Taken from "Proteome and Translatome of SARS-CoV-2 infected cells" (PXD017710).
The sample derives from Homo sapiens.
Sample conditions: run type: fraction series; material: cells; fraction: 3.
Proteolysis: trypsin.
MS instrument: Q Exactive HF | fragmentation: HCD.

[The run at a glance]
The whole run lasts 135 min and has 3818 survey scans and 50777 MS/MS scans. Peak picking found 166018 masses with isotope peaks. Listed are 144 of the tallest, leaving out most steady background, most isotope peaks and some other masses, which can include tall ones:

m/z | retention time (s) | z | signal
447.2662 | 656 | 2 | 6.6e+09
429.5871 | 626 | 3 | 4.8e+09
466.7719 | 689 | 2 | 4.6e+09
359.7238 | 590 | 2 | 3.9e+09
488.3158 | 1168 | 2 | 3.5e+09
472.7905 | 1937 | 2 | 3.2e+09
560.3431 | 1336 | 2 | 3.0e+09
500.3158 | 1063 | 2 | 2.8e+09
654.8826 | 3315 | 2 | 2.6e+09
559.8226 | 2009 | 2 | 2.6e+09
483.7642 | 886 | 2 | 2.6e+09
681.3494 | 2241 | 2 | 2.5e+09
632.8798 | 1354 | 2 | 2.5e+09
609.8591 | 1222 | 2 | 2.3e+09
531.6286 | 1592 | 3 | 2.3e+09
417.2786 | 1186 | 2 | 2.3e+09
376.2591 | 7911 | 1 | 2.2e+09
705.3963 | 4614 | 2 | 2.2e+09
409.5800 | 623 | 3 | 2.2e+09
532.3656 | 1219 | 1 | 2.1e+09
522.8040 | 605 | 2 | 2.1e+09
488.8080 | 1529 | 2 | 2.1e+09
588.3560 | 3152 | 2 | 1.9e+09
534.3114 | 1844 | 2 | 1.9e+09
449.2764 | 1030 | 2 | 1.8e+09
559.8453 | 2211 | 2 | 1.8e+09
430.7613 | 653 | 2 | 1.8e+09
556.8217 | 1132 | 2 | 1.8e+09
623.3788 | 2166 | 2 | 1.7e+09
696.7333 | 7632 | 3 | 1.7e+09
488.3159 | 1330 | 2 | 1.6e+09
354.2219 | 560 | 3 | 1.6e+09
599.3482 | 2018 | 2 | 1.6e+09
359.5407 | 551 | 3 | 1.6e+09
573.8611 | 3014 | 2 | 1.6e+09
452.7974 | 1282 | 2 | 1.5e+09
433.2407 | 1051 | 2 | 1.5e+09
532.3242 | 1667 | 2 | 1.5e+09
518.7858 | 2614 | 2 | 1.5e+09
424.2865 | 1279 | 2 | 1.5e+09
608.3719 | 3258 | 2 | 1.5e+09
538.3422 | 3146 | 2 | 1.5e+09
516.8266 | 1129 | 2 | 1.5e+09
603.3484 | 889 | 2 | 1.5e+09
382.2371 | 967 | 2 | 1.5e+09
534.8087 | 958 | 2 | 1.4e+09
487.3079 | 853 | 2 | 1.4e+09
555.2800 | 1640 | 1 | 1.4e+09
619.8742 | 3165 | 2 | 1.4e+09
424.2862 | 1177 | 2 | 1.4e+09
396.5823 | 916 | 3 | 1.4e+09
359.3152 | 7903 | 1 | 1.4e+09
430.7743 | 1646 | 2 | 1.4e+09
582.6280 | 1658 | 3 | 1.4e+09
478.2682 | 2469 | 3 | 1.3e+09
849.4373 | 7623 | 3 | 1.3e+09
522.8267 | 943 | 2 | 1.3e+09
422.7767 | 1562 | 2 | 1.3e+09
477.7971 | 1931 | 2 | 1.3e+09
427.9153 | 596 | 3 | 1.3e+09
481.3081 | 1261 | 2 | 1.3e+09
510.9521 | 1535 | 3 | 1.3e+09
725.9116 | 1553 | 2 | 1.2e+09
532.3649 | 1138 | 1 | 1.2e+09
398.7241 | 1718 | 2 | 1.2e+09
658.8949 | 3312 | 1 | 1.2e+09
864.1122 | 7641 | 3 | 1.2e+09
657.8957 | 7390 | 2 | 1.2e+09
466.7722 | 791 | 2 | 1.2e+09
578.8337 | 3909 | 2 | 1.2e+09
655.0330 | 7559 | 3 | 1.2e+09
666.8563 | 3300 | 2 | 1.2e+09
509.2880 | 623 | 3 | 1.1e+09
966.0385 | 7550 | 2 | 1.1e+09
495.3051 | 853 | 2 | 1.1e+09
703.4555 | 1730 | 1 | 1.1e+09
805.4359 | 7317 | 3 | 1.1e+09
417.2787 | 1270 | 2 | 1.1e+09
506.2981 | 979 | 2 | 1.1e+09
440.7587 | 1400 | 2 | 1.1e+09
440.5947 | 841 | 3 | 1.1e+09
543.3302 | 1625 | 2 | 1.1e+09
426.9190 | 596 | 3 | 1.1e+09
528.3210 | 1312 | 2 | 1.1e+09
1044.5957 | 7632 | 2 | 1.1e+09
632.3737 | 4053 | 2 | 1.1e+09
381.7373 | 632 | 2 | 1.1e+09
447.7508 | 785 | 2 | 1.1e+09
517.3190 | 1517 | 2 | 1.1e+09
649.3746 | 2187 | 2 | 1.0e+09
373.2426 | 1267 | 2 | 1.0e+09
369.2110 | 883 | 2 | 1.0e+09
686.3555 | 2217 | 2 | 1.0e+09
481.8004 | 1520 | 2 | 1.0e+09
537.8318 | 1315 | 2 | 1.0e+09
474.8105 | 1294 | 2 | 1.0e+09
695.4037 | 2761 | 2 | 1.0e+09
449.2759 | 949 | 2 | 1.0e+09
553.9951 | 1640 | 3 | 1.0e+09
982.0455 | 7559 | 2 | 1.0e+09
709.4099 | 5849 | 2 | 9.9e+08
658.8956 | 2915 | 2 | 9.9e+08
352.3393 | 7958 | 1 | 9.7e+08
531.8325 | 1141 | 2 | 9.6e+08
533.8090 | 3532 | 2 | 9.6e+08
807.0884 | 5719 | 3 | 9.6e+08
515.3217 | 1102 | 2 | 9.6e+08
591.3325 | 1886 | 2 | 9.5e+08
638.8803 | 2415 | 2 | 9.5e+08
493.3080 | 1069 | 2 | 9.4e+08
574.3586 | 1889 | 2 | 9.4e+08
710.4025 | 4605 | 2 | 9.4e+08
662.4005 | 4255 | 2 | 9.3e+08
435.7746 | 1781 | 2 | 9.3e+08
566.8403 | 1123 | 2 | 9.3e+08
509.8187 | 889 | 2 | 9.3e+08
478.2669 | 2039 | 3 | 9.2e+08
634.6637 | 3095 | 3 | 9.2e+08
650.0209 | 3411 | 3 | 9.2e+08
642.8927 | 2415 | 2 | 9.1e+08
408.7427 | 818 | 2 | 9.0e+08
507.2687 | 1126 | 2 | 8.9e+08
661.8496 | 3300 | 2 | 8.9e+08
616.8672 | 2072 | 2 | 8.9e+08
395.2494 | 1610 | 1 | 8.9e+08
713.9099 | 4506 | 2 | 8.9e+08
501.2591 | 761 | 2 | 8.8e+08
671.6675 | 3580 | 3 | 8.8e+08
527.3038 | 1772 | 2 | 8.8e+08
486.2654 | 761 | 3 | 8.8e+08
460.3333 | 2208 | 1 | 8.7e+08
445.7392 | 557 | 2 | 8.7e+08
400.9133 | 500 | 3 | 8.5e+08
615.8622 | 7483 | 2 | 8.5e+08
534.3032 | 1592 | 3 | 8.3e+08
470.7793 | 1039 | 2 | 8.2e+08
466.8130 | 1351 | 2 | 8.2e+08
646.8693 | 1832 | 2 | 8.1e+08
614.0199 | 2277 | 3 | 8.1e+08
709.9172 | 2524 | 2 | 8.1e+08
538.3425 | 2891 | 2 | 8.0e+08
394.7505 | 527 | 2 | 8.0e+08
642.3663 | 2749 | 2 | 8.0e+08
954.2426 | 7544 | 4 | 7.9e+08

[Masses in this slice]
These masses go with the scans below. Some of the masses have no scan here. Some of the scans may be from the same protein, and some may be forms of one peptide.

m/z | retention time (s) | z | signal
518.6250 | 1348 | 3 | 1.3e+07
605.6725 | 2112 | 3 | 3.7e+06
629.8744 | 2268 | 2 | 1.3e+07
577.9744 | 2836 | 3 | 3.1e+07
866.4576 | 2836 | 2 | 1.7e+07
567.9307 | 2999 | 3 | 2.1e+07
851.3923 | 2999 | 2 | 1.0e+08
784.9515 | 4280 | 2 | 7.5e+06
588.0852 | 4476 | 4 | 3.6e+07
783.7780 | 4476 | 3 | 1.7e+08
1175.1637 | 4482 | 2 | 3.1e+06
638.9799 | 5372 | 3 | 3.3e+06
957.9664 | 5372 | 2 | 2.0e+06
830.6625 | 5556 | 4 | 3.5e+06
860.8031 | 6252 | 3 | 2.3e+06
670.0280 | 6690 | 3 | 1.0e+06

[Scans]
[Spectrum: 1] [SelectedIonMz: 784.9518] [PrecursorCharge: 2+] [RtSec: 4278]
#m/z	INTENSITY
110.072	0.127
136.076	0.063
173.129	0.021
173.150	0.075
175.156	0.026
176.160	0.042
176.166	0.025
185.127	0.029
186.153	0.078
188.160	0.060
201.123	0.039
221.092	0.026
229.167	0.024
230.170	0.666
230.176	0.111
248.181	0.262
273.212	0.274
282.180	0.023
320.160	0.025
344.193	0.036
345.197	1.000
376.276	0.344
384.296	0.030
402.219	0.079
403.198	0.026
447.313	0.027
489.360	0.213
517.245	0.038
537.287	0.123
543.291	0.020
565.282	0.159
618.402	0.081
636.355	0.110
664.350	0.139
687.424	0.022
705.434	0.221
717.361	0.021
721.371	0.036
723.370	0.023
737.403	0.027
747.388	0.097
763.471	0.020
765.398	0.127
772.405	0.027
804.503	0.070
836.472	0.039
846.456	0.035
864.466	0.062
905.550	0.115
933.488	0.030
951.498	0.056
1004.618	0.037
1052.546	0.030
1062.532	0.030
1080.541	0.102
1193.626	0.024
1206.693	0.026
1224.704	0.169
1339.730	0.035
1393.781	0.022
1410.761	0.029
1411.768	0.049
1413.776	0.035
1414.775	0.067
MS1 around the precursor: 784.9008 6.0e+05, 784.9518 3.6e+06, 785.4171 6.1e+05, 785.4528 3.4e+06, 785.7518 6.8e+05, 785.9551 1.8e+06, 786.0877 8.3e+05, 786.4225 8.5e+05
Proposed peptide: (+229.16)-AYEASLSEIK(+229.16)
Probability correct: 98%
Next best: none
Source protein: Microtubule-associated tumor suppressor 1 (MTUS1, Q9ULD2)
Annotation:
136.076 → imm Y
230.170 → whole tag
273.212 → a1
376.276 → y1
489.360 → y2
618.402 → y3
636.355 → a4
664.350 → b4
687.424 → y4-H2O
705.434 → y4
836.472 → a6
846.456 → b6-H2O
864.466 → b6
905.550 → y6
933.488 → b7-H2O
951.498 → b7
1052.546 → a8
1062.532 → b8-H2O
1080.541 → b8
1193.626 → b9

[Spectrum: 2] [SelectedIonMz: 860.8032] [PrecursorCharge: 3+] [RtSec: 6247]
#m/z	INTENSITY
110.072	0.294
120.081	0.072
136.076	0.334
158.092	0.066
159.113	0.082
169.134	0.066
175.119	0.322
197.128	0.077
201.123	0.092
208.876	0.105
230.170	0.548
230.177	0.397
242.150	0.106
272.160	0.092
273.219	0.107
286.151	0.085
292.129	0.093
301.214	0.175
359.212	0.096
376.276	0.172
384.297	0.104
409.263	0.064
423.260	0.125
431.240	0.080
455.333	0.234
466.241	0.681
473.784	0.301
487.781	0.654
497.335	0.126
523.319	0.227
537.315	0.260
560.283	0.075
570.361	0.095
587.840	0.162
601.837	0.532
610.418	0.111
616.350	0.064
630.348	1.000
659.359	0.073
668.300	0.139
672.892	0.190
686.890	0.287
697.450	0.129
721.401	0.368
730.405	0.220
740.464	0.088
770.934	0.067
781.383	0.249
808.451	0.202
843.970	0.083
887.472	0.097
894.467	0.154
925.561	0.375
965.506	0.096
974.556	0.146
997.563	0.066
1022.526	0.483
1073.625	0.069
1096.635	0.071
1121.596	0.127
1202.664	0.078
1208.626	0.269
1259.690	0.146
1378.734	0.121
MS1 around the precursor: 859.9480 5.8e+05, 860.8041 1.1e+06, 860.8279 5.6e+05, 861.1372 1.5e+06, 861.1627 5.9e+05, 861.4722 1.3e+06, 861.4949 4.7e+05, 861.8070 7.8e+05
Proposed peptide: (+229.16)-EK(+229.16)EEVEGISVGAILSDYQR
Probability correct: 99%
Next best: none
Source protein: Diphthine--ammonia ligase (DPH6, Q7L8W6)
Annotation:
136.076 → imm Y
158.092 → y1-NH3
175.119 → y1
201.123 → internal-IS
230.170 → whole tag
242.150 → internal-GAI
286.151 → y2-NH3
292.129 → internal-YQ
359.212 → b1
423.260 → b3²⁺
466.241 → y3
487.781 → b4²⁺
537.315 → b5²⁺
601.837 → b6²⁺
616.350 → internal-K(+229.16)EE
630.348 → b7²⁺
668.300 → y5
686.890 → b8²⁺
721.401 → b9-H2O²⁺
730.405 → b9²⁺
770.934 → b10-H2O²⁺
781.383 → y6
808.451 → b11²⁺
843.970 → b12²⁺
894.467 → y7
965.506 → y8
974.556 → b4
1022.526 → y9
1073.625 → b5
1121.596 → y10
1202.664 → b6
1208.626 → y11
1259.690 → b7
1378.734 → y13

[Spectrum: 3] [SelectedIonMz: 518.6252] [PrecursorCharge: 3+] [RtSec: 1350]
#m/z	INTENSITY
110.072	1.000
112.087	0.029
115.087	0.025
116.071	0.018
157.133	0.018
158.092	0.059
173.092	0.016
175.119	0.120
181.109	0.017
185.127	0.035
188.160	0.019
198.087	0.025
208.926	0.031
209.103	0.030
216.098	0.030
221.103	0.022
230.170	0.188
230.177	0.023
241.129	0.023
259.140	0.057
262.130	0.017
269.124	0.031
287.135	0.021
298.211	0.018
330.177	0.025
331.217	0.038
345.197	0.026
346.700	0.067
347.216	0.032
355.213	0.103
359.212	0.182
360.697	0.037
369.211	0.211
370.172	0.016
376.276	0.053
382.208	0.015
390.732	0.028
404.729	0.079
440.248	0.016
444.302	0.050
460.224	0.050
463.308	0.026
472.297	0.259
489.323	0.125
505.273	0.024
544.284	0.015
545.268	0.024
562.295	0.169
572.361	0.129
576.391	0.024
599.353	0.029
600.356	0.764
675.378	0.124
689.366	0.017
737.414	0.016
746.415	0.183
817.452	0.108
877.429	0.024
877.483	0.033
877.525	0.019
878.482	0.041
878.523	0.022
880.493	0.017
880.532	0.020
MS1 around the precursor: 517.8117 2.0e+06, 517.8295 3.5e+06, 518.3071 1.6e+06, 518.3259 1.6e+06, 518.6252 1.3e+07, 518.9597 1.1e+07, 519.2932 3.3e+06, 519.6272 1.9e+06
Proposed peptide: (+229.16)-ELQHAALGGTATR
Probability correct: 99%
Next best: none
Source protein: Secretory carrier-associated membrane protein 3 (SCAMP3, O14828)
Annotation:
110.072 → imm H
112.087 → imm R-NH3
157.133 → internal-AL-CO
158.092 → y1-NH3
173.092 → internal-TA
175.119 → y1
181.109 → internal-HA-CO
185.127 → internal-AL
198.087 → internal-GGT-H2O
209.103 → internal-HA
216.098 → internal-GGT
230.170 → whole tag
259.140 → y2-NH3
287.135 → internal-GGTA
330.177 → y3-NH3
331.217 → a1
359.212 → b1
360.697 → b4-NH3²⁺
369.211 → b4²⁺
404.729 → b5²⁺
440.248 → b6²⁺
444.302 → a2
472.297 → b2
505.273 → y5
544.284 → y6-H2O
545.268 → y6-NH3
562.295 → y6
572.361 → a3
600.356 → b3
675.378 → y7
737.414 → b4
746.415 → y8
817.452 → y9

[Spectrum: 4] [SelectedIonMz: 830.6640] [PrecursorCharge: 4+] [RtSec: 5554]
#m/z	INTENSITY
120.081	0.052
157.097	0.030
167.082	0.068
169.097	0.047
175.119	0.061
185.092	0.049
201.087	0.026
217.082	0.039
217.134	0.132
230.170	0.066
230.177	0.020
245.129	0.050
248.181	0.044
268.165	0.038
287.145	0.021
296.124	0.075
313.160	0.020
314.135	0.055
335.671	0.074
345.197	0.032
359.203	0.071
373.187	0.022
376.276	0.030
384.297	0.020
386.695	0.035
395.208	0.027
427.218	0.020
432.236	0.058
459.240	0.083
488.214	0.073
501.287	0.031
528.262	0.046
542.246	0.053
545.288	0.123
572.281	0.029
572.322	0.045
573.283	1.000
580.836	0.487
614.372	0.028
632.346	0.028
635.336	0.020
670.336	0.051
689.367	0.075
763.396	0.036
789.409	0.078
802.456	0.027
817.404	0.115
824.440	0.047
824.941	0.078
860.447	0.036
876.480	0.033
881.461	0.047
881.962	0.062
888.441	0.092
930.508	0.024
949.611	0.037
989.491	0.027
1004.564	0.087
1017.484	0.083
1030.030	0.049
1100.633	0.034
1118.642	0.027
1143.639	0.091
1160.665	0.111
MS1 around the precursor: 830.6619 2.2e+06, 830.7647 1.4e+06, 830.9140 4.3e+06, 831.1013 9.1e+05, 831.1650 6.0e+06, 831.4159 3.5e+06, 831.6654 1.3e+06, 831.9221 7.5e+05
Proposed peptide: (+229.16)-DGGNPFAEPSELDNPFQDPAVIQHRPSR
Probability correct: 90%
Next best: none
Source protein: Secretory carrier-associated membrane protein 3 (SCAMP3, O14828)
Annotation:
120.081 → imm F
157.097 → internal-PS-CO
167.082 → internal-PS-H2O
169.097 → internal-PA
175.119 → y1
185.092 → internal-PS
201.087 → internal-AE
217.082 → internal-SE
217.134 → internal-PF-CO
230.170 → whole tag
245.129 → internal-PF
268.165 → internal-PAV
296.124 → internal-EPS-H2O
314.135 → internal-EPS
345.197 → b1
359.203 → y3
373.187 → internal-PFQ
427.218 → internal-PSEL
459.240 → b3
488.214 → internal-PFQD
542.246 → internal-PSELD
545.288 → a4
572.322 → y10-NH3²⁺
573.283 → b4
580.836 → y10²⁺
635.336 → y5-NH3
670.336 → b5
763.396 → y6-NH3
789.409 → a6
817.404 → b6
824.440 → y14²⁺
824.941 → y14²⁺ isotope
860.447 → a7
876.480 → y7-NH3
881.461 → y15²⁺
881.962 → y15²⁺ isotope
888.441 → b7
989.491 → a8
1017.484 → b8
1143.639 → y10-NH3
1160.665 → y10

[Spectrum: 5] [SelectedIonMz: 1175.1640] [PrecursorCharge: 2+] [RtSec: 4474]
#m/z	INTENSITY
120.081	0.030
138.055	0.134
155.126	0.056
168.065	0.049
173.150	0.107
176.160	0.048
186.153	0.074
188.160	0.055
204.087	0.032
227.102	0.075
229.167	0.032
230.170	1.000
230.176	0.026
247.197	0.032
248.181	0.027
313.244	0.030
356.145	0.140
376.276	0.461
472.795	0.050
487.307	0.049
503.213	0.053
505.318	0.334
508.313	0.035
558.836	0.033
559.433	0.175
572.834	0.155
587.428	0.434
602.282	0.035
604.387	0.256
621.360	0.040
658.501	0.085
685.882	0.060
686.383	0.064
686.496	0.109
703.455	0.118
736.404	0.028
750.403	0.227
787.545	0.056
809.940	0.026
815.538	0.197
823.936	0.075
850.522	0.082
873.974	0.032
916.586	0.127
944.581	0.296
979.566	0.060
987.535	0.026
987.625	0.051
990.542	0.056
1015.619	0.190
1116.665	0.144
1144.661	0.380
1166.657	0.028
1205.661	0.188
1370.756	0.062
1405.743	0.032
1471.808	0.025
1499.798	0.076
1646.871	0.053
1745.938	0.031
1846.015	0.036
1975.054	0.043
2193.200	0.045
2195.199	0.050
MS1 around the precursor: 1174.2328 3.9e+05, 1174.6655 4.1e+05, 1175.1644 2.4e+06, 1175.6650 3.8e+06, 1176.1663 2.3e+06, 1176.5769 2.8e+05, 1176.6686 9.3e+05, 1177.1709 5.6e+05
Proposed peptide: (+229.16)-K(+229.16)VEEAEPEEFVVEK(+229.16)
Probability correct: 99%
Next best: none
Source protein: Chromobox protein homolog 3 (CBX3, Q13185)
Annotation:
120.081 → imm F
227.102 → internal-EP
230.170 → whole tag
356.145 → internal-EPE
376.276 → y1
487.307 → y2-H2O
503.213 → internal-PEEF
505.318 → y2
559.433 → a1
587.428 → b1
602.282 → internal-PEEFV
604.387 → y3
621.360 → b7²⁺
658.501 → a2
685.882 → b8²⁺
686.383 → b8²⁺ isotope
686.496 → b2
703.455 → y4
750.403 → b9²⁺
787.545 → a3
815.538 → b3
823.936 → b10²⁺
850.522 → y5
916.586 → a4
944.581 → b4
979.566 → y6
987.535 → b13²⁺
987.625 → a5
1015.619 → b5
1116.665 → a6
1144.661 → b6
1166.657 → precursor-NH3²⁺
1205.661 → y8
1370.756 → b8
1405.743 → y10
1471.808 → a9
1499.798 → b9
1646.871 → b10
1745.938 → b11

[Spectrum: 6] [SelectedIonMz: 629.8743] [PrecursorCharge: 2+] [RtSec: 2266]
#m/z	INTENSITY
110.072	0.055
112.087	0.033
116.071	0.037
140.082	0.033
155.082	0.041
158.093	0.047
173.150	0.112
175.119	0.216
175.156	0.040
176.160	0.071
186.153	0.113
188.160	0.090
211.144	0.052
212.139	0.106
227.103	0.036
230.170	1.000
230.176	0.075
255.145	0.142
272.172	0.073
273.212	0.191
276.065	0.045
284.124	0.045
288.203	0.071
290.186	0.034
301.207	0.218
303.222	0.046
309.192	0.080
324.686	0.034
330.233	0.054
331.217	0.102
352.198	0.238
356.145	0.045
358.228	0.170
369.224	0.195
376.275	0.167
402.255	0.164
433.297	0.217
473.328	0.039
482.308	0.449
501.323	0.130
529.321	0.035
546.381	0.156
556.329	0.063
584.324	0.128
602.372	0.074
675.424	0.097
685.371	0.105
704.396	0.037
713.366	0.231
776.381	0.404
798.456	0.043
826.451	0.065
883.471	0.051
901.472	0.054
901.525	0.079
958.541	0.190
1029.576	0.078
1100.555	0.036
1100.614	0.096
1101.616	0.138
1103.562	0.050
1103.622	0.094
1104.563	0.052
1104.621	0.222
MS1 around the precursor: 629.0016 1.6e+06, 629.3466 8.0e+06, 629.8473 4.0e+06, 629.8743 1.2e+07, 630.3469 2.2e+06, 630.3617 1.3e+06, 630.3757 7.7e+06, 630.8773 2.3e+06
Proposed peptide: (+229.16)-AGPEELGK(+229.16)
Probability correct: 99%
Next best: none
Source protein: DNA repair protein XRCC1 (XRCC1, P18887)
Annotation:
230.170 → whole tag
273.212 → a1
284.124 → internal-GPE
301.207 → b1
330.233 → a2
356.145 → internal-PEE
358.228 → b2
376.275 → y1
433.297 → y2
546.381 → y3
556.329 → a4
584.324 → b4
675.424 → y4
685.371 → a5
713.366 → b5
798.456 → a6
826.451 → b6
883.471 → b7
901.525 → y6
958.541 → y7
Probable co-eluting peptide: (+229.16)-TAVC(+57.02)DIPPR/2 at m/z 629.35, with y1 175.119, y2 272.172, y3 369.224, b2 402.255, y4 482.308, b3 501.323, b5 776.381

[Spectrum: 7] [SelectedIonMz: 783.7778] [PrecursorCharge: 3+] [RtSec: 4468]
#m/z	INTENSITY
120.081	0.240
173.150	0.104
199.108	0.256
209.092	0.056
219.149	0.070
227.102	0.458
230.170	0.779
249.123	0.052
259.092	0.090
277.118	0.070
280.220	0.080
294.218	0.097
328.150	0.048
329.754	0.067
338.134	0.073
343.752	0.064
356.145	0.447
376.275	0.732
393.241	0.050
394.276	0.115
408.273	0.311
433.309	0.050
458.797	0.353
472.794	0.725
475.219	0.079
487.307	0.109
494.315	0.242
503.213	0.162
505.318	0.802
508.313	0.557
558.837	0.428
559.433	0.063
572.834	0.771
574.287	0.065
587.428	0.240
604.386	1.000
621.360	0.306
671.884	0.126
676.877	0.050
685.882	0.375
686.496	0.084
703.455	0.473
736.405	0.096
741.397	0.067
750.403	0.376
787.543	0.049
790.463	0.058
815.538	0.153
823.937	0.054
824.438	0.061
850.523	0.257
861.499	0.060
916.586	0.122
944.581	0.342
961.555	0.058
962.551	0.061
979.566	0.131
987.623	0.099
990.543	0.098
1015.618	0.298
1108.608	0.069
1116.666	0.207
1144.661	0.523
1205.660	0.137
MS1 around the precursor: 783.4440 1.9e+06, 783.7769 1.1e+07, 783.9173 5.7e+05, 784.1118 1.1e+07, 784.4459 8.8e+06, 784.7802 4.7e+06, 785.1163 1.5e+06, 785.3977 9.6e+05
The same neutral mass as scan 5, in a different charge state and at about the same time. Shared peaks include that scan's b10²⁺, y1, y2, y3, y4, y5, y6 and y8.
Proposed peptide: (+229.16)-K(+229.16)VEEAEPEEFVVEK(+229.16)
Probability correct: 99%
Next best: none
Source protein: Chromobox protein homolog 3 (CBX3, Q13185)
Annotation:
120.081 → imm F
199.108 → internal-EP-CO
209.092 → internal-EP-H2O
227.102 → internal-EP
230.170 → whole tag
249.123 → internal-EF-CO
259.092 → internal-EE
277.118 → internal-EF
294.218 → b1²⁺
338.134 → internal-EPE-H2O
343.752 → b2²⁺
356.145 → internal-EPE
376.275 → y1
408.273 → b3²⁺
472.794 → b4²⁺
487.307 → y2-H2O
503.213 → internal-PEEF
505.318 → y2
508.313 → b5²⁺
559.433 → a1
572.834 → b6²⁺
587.428 → b1
604.386 → y3
621.360 → b7²⁺
676.877 → b8-H2O²⁺
685.882 → b8²⁺
686.496 → b2
703.455 → y4
741.397 → b9-H2O²⁺
750.403 → b9²⁺
787.543 → a3
815.538 → b3
823.937 → b10²⁺
824.438 → b10²⁺ isotope
850.523 → y5
916.586 → a4
944.581 → b4
961.555 → y6-H2O
962.551 → y6-H2O isotope
979.566 → y6
987.623 → a5
1015.618 → b5
1108.608 → y7
1116.666 → a6
1144.661 → b6
1205.660 → y8

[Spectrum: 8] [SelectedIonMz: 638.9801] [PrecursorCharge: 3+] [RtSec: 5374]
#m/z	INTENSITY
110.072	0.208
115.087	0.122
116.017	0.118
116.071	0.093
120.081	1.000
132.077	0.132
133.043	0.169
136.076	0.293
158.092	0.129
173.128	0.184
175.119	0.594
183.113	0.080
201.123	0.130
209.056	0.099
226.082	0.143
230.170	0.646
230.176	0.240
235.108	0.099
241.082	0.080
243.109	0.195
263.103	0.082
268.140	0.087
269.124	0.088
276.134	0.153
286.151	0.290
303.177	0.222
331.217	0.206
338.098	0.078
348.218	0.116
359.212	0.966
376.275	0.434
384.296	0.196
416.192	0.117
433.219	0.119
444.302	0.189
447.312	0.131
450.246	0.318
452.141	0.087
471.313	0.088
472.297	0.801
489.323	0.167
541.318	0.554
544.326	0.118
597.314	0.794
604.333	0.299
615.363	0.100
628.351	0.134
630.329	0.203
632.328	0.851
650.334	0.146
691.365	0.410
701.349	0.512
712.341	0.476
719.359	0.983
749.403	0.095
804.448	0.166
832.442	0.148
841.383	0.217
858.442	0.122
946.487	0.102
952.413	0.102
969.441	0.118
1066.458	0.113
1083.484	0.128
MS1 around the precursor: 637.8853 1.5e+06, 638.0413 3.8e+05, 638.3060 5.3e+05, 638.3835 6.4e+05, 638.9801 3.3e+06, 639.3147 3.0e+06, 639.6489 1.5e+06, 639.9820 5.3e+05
Proposed peptide: (+229.16)-ELC(+57.02)SLNQEDFFQR
Probability correct: 99%
Next best: none
Source protein: GA-binding protein alpha chain (GABPA, Q06546)
Annotation:
120.081 → imm F
133.043 → imm C(cam)
158.092 → y1-NH3
173.128 → internal-SL-CO
175.119 → y1
183.113 → internal-SL-H2O
201.123 → internal-SL
230.170 → whole tag
235.108 → internal-DF-CO
243.109 → internal-NQ
263.103 → internal-DF
276.134 → internal-FQ
286.151 → y2-NH3
303.177 → y2
331.217 → a1
359.212 → b1
433.219 → y3-NH3
444.302 → a2
450.246 → y3
472.297 → b2
597.314 → y4
604.333 → a3
632.328 → b3
691.365 → a4
701.349 → b4-H2O
712.341 → y5
719.359 → b4
804.448 → a5
832.442 → b5
841.383 → y6
946.487 → b6
952.413 → y7-NH3
969.441 → y7
1066.458 → y8-NH3
1083.484 → y8

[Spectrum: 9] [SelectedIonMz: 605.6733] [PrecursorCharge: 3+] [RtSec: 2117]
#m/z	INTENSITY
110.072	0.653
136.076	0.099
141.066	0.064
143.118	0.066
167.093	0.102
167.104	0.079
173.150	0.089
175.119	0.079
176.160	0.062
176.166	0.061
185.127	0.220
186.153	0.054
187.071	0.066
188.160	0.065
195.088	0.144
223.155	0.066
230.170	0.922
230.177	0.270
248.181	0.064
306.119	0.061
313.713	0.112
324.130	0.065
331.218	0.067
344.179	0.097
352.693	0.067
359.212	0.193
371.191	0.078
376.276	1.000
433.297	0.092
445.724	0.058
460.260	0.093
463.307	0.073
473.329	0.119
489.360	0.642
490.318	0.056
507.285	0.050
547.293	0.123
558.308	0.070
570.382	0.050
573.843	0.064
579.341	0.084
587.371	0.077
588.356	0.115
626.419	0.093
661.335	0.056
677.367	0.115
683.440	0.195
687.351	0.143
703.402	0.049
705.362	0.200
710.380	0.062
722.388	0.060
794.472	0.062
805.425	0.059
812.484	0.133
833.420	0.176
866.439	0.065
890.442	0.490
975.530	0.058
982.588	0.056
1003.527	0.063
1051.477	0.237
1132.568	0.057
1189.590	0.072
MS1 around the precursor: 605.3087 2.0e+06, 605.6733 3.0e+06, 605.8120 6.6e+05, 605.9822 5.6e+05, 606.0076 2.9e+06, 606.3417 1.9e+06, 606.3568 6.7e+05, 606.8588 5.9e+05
Proposed peptide: (+229.16)-ETSGTQGIEGHLK(+229.16)
Probability correct: 99%
Next best: none
Source protein: Isoform 2 of NADH dehydrogenase [ubiquinone] flavoprotein 3, mitochondrial (NDUFV3, P56181-2)
Annotation:
110.072 → imm H
167.093 → internal-GH-CO
187.071 → internal-EG
195.088 → internal-GH
230.170 → whole tag
306.119 → internal-EGH-H2O
313.713 → y3²⁺
324.130 → internal-EGH
331.218 → a1
359.212 → b1
376.276 → y1
460.260 → b2
489.360 → y2
547.293 → b3
626.419 → y3
677.367 → a5
683.440 → y4
687.351 → b5-H2O
705.362 → b5
794.472 → y5-H2O
805.425 → a6
812.484 → y5
833.420 → b6
890.442 → b7
975.530 → a8
982.588 → y7
1003.527 → b8
1132.568 → b9
1189.590 → b10

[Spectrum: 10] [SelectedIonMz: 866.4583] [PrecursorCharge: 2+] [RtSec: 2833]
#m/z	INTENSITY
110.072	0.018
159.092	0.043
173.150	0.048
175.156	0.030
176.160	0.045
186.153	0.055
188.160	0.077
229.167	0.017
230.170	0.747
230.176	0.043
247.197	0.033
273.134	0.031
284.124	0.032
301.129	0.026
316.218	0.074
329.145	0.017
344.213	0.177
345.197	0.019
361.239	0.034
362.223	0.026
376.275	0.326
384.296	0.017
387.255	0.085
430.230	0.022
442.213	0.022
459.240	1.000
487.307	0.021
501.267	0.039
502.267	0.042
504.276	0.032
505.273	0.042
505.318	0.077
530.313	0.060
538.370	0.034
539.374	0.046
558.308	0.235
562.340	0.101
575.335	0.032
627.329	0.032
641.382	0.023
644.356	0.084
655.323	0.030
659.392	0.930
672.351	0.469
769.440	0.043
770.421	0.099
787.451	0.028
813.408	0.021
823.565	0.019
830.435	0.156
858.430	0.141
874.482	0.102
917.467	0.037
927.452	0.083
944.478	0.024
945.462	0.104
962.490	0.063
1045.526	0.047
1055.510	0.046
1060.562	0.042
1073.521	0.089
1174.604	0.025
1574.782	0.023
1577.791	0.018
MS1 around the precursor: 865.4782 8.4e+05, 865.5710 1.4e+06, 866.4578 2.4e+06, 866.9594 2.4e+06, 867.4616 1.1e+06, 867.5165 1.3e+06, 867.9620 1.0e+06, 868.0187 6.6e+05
Proposed peptide: (+229.16)-NDVNWSQPGEK(+229.16)
Probability correct: 99%
Next best: none
Source protein: Phosphatidylinositol-binding clathrin assembly protein (PICALM, Q13492)
Annotation:
159.092 → imm W
230.170 → whole tag
273.134 → internal-NW-CO
284.124 → internal-PGE
301.129 → internal-NW
316.218 → a1
329.145 → internal-DVN
344.213 → b1
376.275 → y1
442.213 → b2-NH3
459.240 → b2
487.307 → y2-H2O
505.318 → y2
530.313 → a3
558.308 → b3
562.340 → y3
641.382 → y4-H2O
644.356 → a4
655.323 → b4-NH3
659.392 → y4
672.351 → b4
769.440 → y5-H2O
770.421 → y5-NH3
787.451 → y5
830.435 → a5
858.430 → b5
874.482 → y6
917.467 → a6
927.452 → b6-H2O
945.462 → b6
1045.526 → a7
1055.510 → b7-H2O
1060.562 → y7
1073.521 → b7
1174.604 → y8

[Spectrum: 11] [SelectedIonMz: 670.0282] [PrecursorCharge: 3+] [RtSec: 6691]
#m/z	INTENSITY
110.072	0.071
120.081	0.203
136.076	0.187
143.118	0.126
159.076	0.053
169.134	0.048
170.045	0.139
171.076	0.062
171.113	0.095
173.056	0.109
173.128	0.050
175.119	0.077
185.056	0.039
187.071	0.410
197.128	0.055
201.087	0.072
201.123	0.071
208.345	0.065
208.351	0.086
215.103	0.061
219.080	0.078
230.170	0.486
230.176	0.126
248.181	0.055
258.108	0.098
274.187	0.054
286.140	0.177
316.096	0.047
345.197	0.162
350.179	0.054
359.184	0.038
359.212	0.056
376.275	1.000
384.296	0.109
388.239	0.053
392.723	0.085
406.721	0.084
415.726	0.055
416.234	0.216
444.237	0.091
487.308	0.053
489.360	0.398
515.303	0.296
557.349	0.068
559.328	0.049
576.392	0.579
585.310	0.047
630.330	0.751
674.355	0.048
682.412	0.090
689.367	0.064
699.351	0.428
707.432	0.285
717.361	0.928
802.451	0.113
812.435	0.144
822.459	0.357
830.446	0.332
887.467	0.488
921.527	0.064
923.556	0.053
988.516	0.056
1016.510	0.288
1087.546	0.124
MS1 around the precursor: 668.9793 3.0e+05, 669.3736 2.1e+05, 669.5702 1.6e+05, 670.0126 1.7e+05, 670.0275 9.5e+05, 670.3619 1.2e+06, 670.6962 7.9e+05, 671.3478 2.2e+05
Proposed peptide: (+229.16)-DAVDSLGEAVDMSIK(+229.16)
Probability correct: 99%
Next best: none
Source protein: BLOC-1-related complex subunit 6 (BORCS6, Q96GS4)
Annotation:
143.118 → internal-AV-CO
159.076 → internal-GE-CO
171.113 → internal-AV
173.128 → internal-SL-CO
187.071 → internal-GE
201.087 → internal-EA
201.123 → internal-SL
215.103 → internal-VD
219.080 → internal-MS
230.170 → whole tag
258.108 → internal-GEA
286.140 → internal-AVD
345.197 → b1
376.275 → y1
388.239 → a2
416.234 → b2
487.308 → a3
489.360 → y2
515.303 → b3
576.392 → y3
630.330 → b4
689.367 → a5
699.351 → b5-H2O
707.432 → y4
717.361 → b5
802.451 → a6
812.435 → b6-H2O
822.459 → y5
830.446 → b6
887.467 → b7
921.527 → y6
988.516 → a8
1016.510 → b8
1087.546 → b9

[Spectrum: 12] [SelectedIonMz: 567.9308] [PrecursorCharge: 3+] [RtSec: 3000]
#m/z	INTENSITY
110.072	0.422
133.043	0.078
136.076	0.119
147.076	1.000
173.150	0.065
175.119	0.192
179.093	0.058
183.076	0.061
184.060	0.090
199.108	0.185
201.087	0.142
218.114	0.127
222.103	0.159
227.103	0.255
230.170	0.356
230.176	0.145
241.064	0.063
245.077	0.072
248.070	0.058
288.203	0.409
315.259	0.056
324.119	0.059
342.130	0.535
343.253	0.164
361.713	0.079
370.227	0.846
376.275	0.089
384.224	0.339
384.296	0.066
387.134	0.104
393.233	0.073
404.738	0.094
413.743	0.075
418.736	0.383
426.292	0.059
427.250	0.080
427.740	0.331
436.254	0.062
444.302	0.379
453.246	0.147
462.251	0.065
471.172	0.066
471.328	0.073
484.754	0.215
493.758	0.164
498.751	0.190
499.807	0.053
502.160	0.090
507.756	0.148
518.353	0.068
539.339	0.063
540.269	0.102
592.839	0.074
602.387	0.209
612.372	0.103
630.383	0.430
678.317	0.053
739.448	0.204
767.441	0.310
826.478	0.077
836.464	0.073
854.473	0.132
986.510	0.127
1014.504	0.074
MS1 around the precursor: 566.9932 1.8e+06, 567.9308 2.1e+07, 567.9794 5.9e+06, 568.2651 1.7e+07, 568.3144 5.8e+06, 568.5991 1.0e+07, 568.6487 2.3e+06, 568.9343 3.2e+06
Proposed peptide: (+229.16)-LTWHSC(+57.02)PEDEAQ
Probability correct: 99%
Next best: none
Source protein: Chromobox protein homolog 3 (CBX3, Q13185)
Annotation:
110.072 → imm H
133.043 → imm C(cam)
147.076 → y1
199.108 → internal-PE-CO
201.087 → y2-NH3
218.114 → y2
227.103 → internal-PE
230.170 → whole tag
245.077 → internal-ED
248.070 → internal-SC(+57.02)
315.259 → a1
324.119 → internal-PED-H2O
342.130 → internal-PED
343.253 → b1
384.224 → b4²⁺
387.134 → internal-C(+57.02)PE
418.736 → b5-H2O²⁺
426.292 → b2-H2O
427.740 → b5²⁺
444.302 → b2
471.172 → internal-PEDE
498.751 → b6-H2O²⁺
502.160 → internal-C(+57.02)PED
507.756 → b6²⁺
602.387 → a3
612.372 → b3-H2O
630.383 → b3
678.317 → b9²⁺
739.448 → a4
767.441 → b4
826.478 → a5
836.464 → b5-H2O
854.473 → b5
986.510 → a6
1014.504 → b6

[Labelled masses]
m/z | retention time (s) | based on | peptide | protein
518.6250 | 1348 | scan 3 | (+229.16)-ELQHAALGGTATR | SCAMP3
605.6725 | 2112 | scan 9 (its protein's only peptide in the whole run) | (+229.16)-ETSGTQGIEGHLK(+229.16) | NDUFV3 (rests on one peptide)
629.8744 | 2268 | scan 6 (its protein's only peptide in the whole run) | (+229.16)-AGPEELGK(+229.16) | XRCC1 (rests on one peptide)
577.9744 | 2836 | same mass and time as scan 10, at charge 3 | (+229.16)-NDVNWSQPGEK(+229.16) | PICALM
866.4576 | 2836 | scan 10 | (+229.16)-NDVNWSQPGEK(+229.16) | PICALM
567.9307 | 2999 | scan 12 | (+229.16)-LTWHSC(+57.02)PEDEAQ | CBX3
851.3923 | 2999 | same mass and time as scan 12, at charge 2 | (+229.16)-LTWHSC(+57.02)PEDEAQ | CBX3
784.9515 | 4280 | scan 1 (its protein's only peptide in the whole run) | (+229.16)-AYEASLSEIK(+229.16) | MTUS1 (rests on one peptide)
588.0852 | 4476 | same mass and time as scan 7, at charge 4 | (+229.16)-K(+229.16)VEEAEPEEFVVEK(+229.16) | CBX3
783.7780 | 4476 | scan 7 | (+229.16)-K(+229.16)VEEAEPEEFVVEK(+229.16) | CBX3
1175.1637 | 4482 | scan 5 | (+229.16)-K(+229.16)VEEAEPEEFVVEK(+229.16) | CBX3
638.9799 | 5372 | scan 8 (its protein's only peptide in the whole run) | (+229.16)-ELC(+57.02)SLNQEDFFQR | GABPA (rests on one peptide)
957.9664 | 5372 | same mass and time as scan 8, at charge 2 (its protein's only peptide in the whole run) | (+229.16)-ELC(+57.02)SLNQEDFFQR | GABPA (rests on one peptide)
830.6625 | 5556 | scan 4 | (+229.16)-DGGNPFAEPSELDNPFQDPAVIQHRPSR | SCAMP3
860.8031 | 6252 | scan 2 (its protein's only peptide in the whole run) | (+229.16)-EK(+229.16)EEVEGISVGAILSDYQR | DPH6 (rests on one peptide)
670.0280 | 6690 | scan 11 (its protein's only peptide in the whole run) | (+229.16)-DAVDSLGEAVDMSIK(+229.16) | BORCS6 (rests on one peptide)

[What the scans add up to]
- Scans 3 and 4: 2 peptides of Secretory carrier-associated membrane protein 3 (SCAMP3, O14828). These scans cover residues 6-33 and 119-131 of its 347 residues.
- Scans 5, 7 and 12: 2 peptides of Chromobox protein homolog 3 (CBX3, Q13185). These scans cover residues 21-34 and 172-183 of its 183 residues.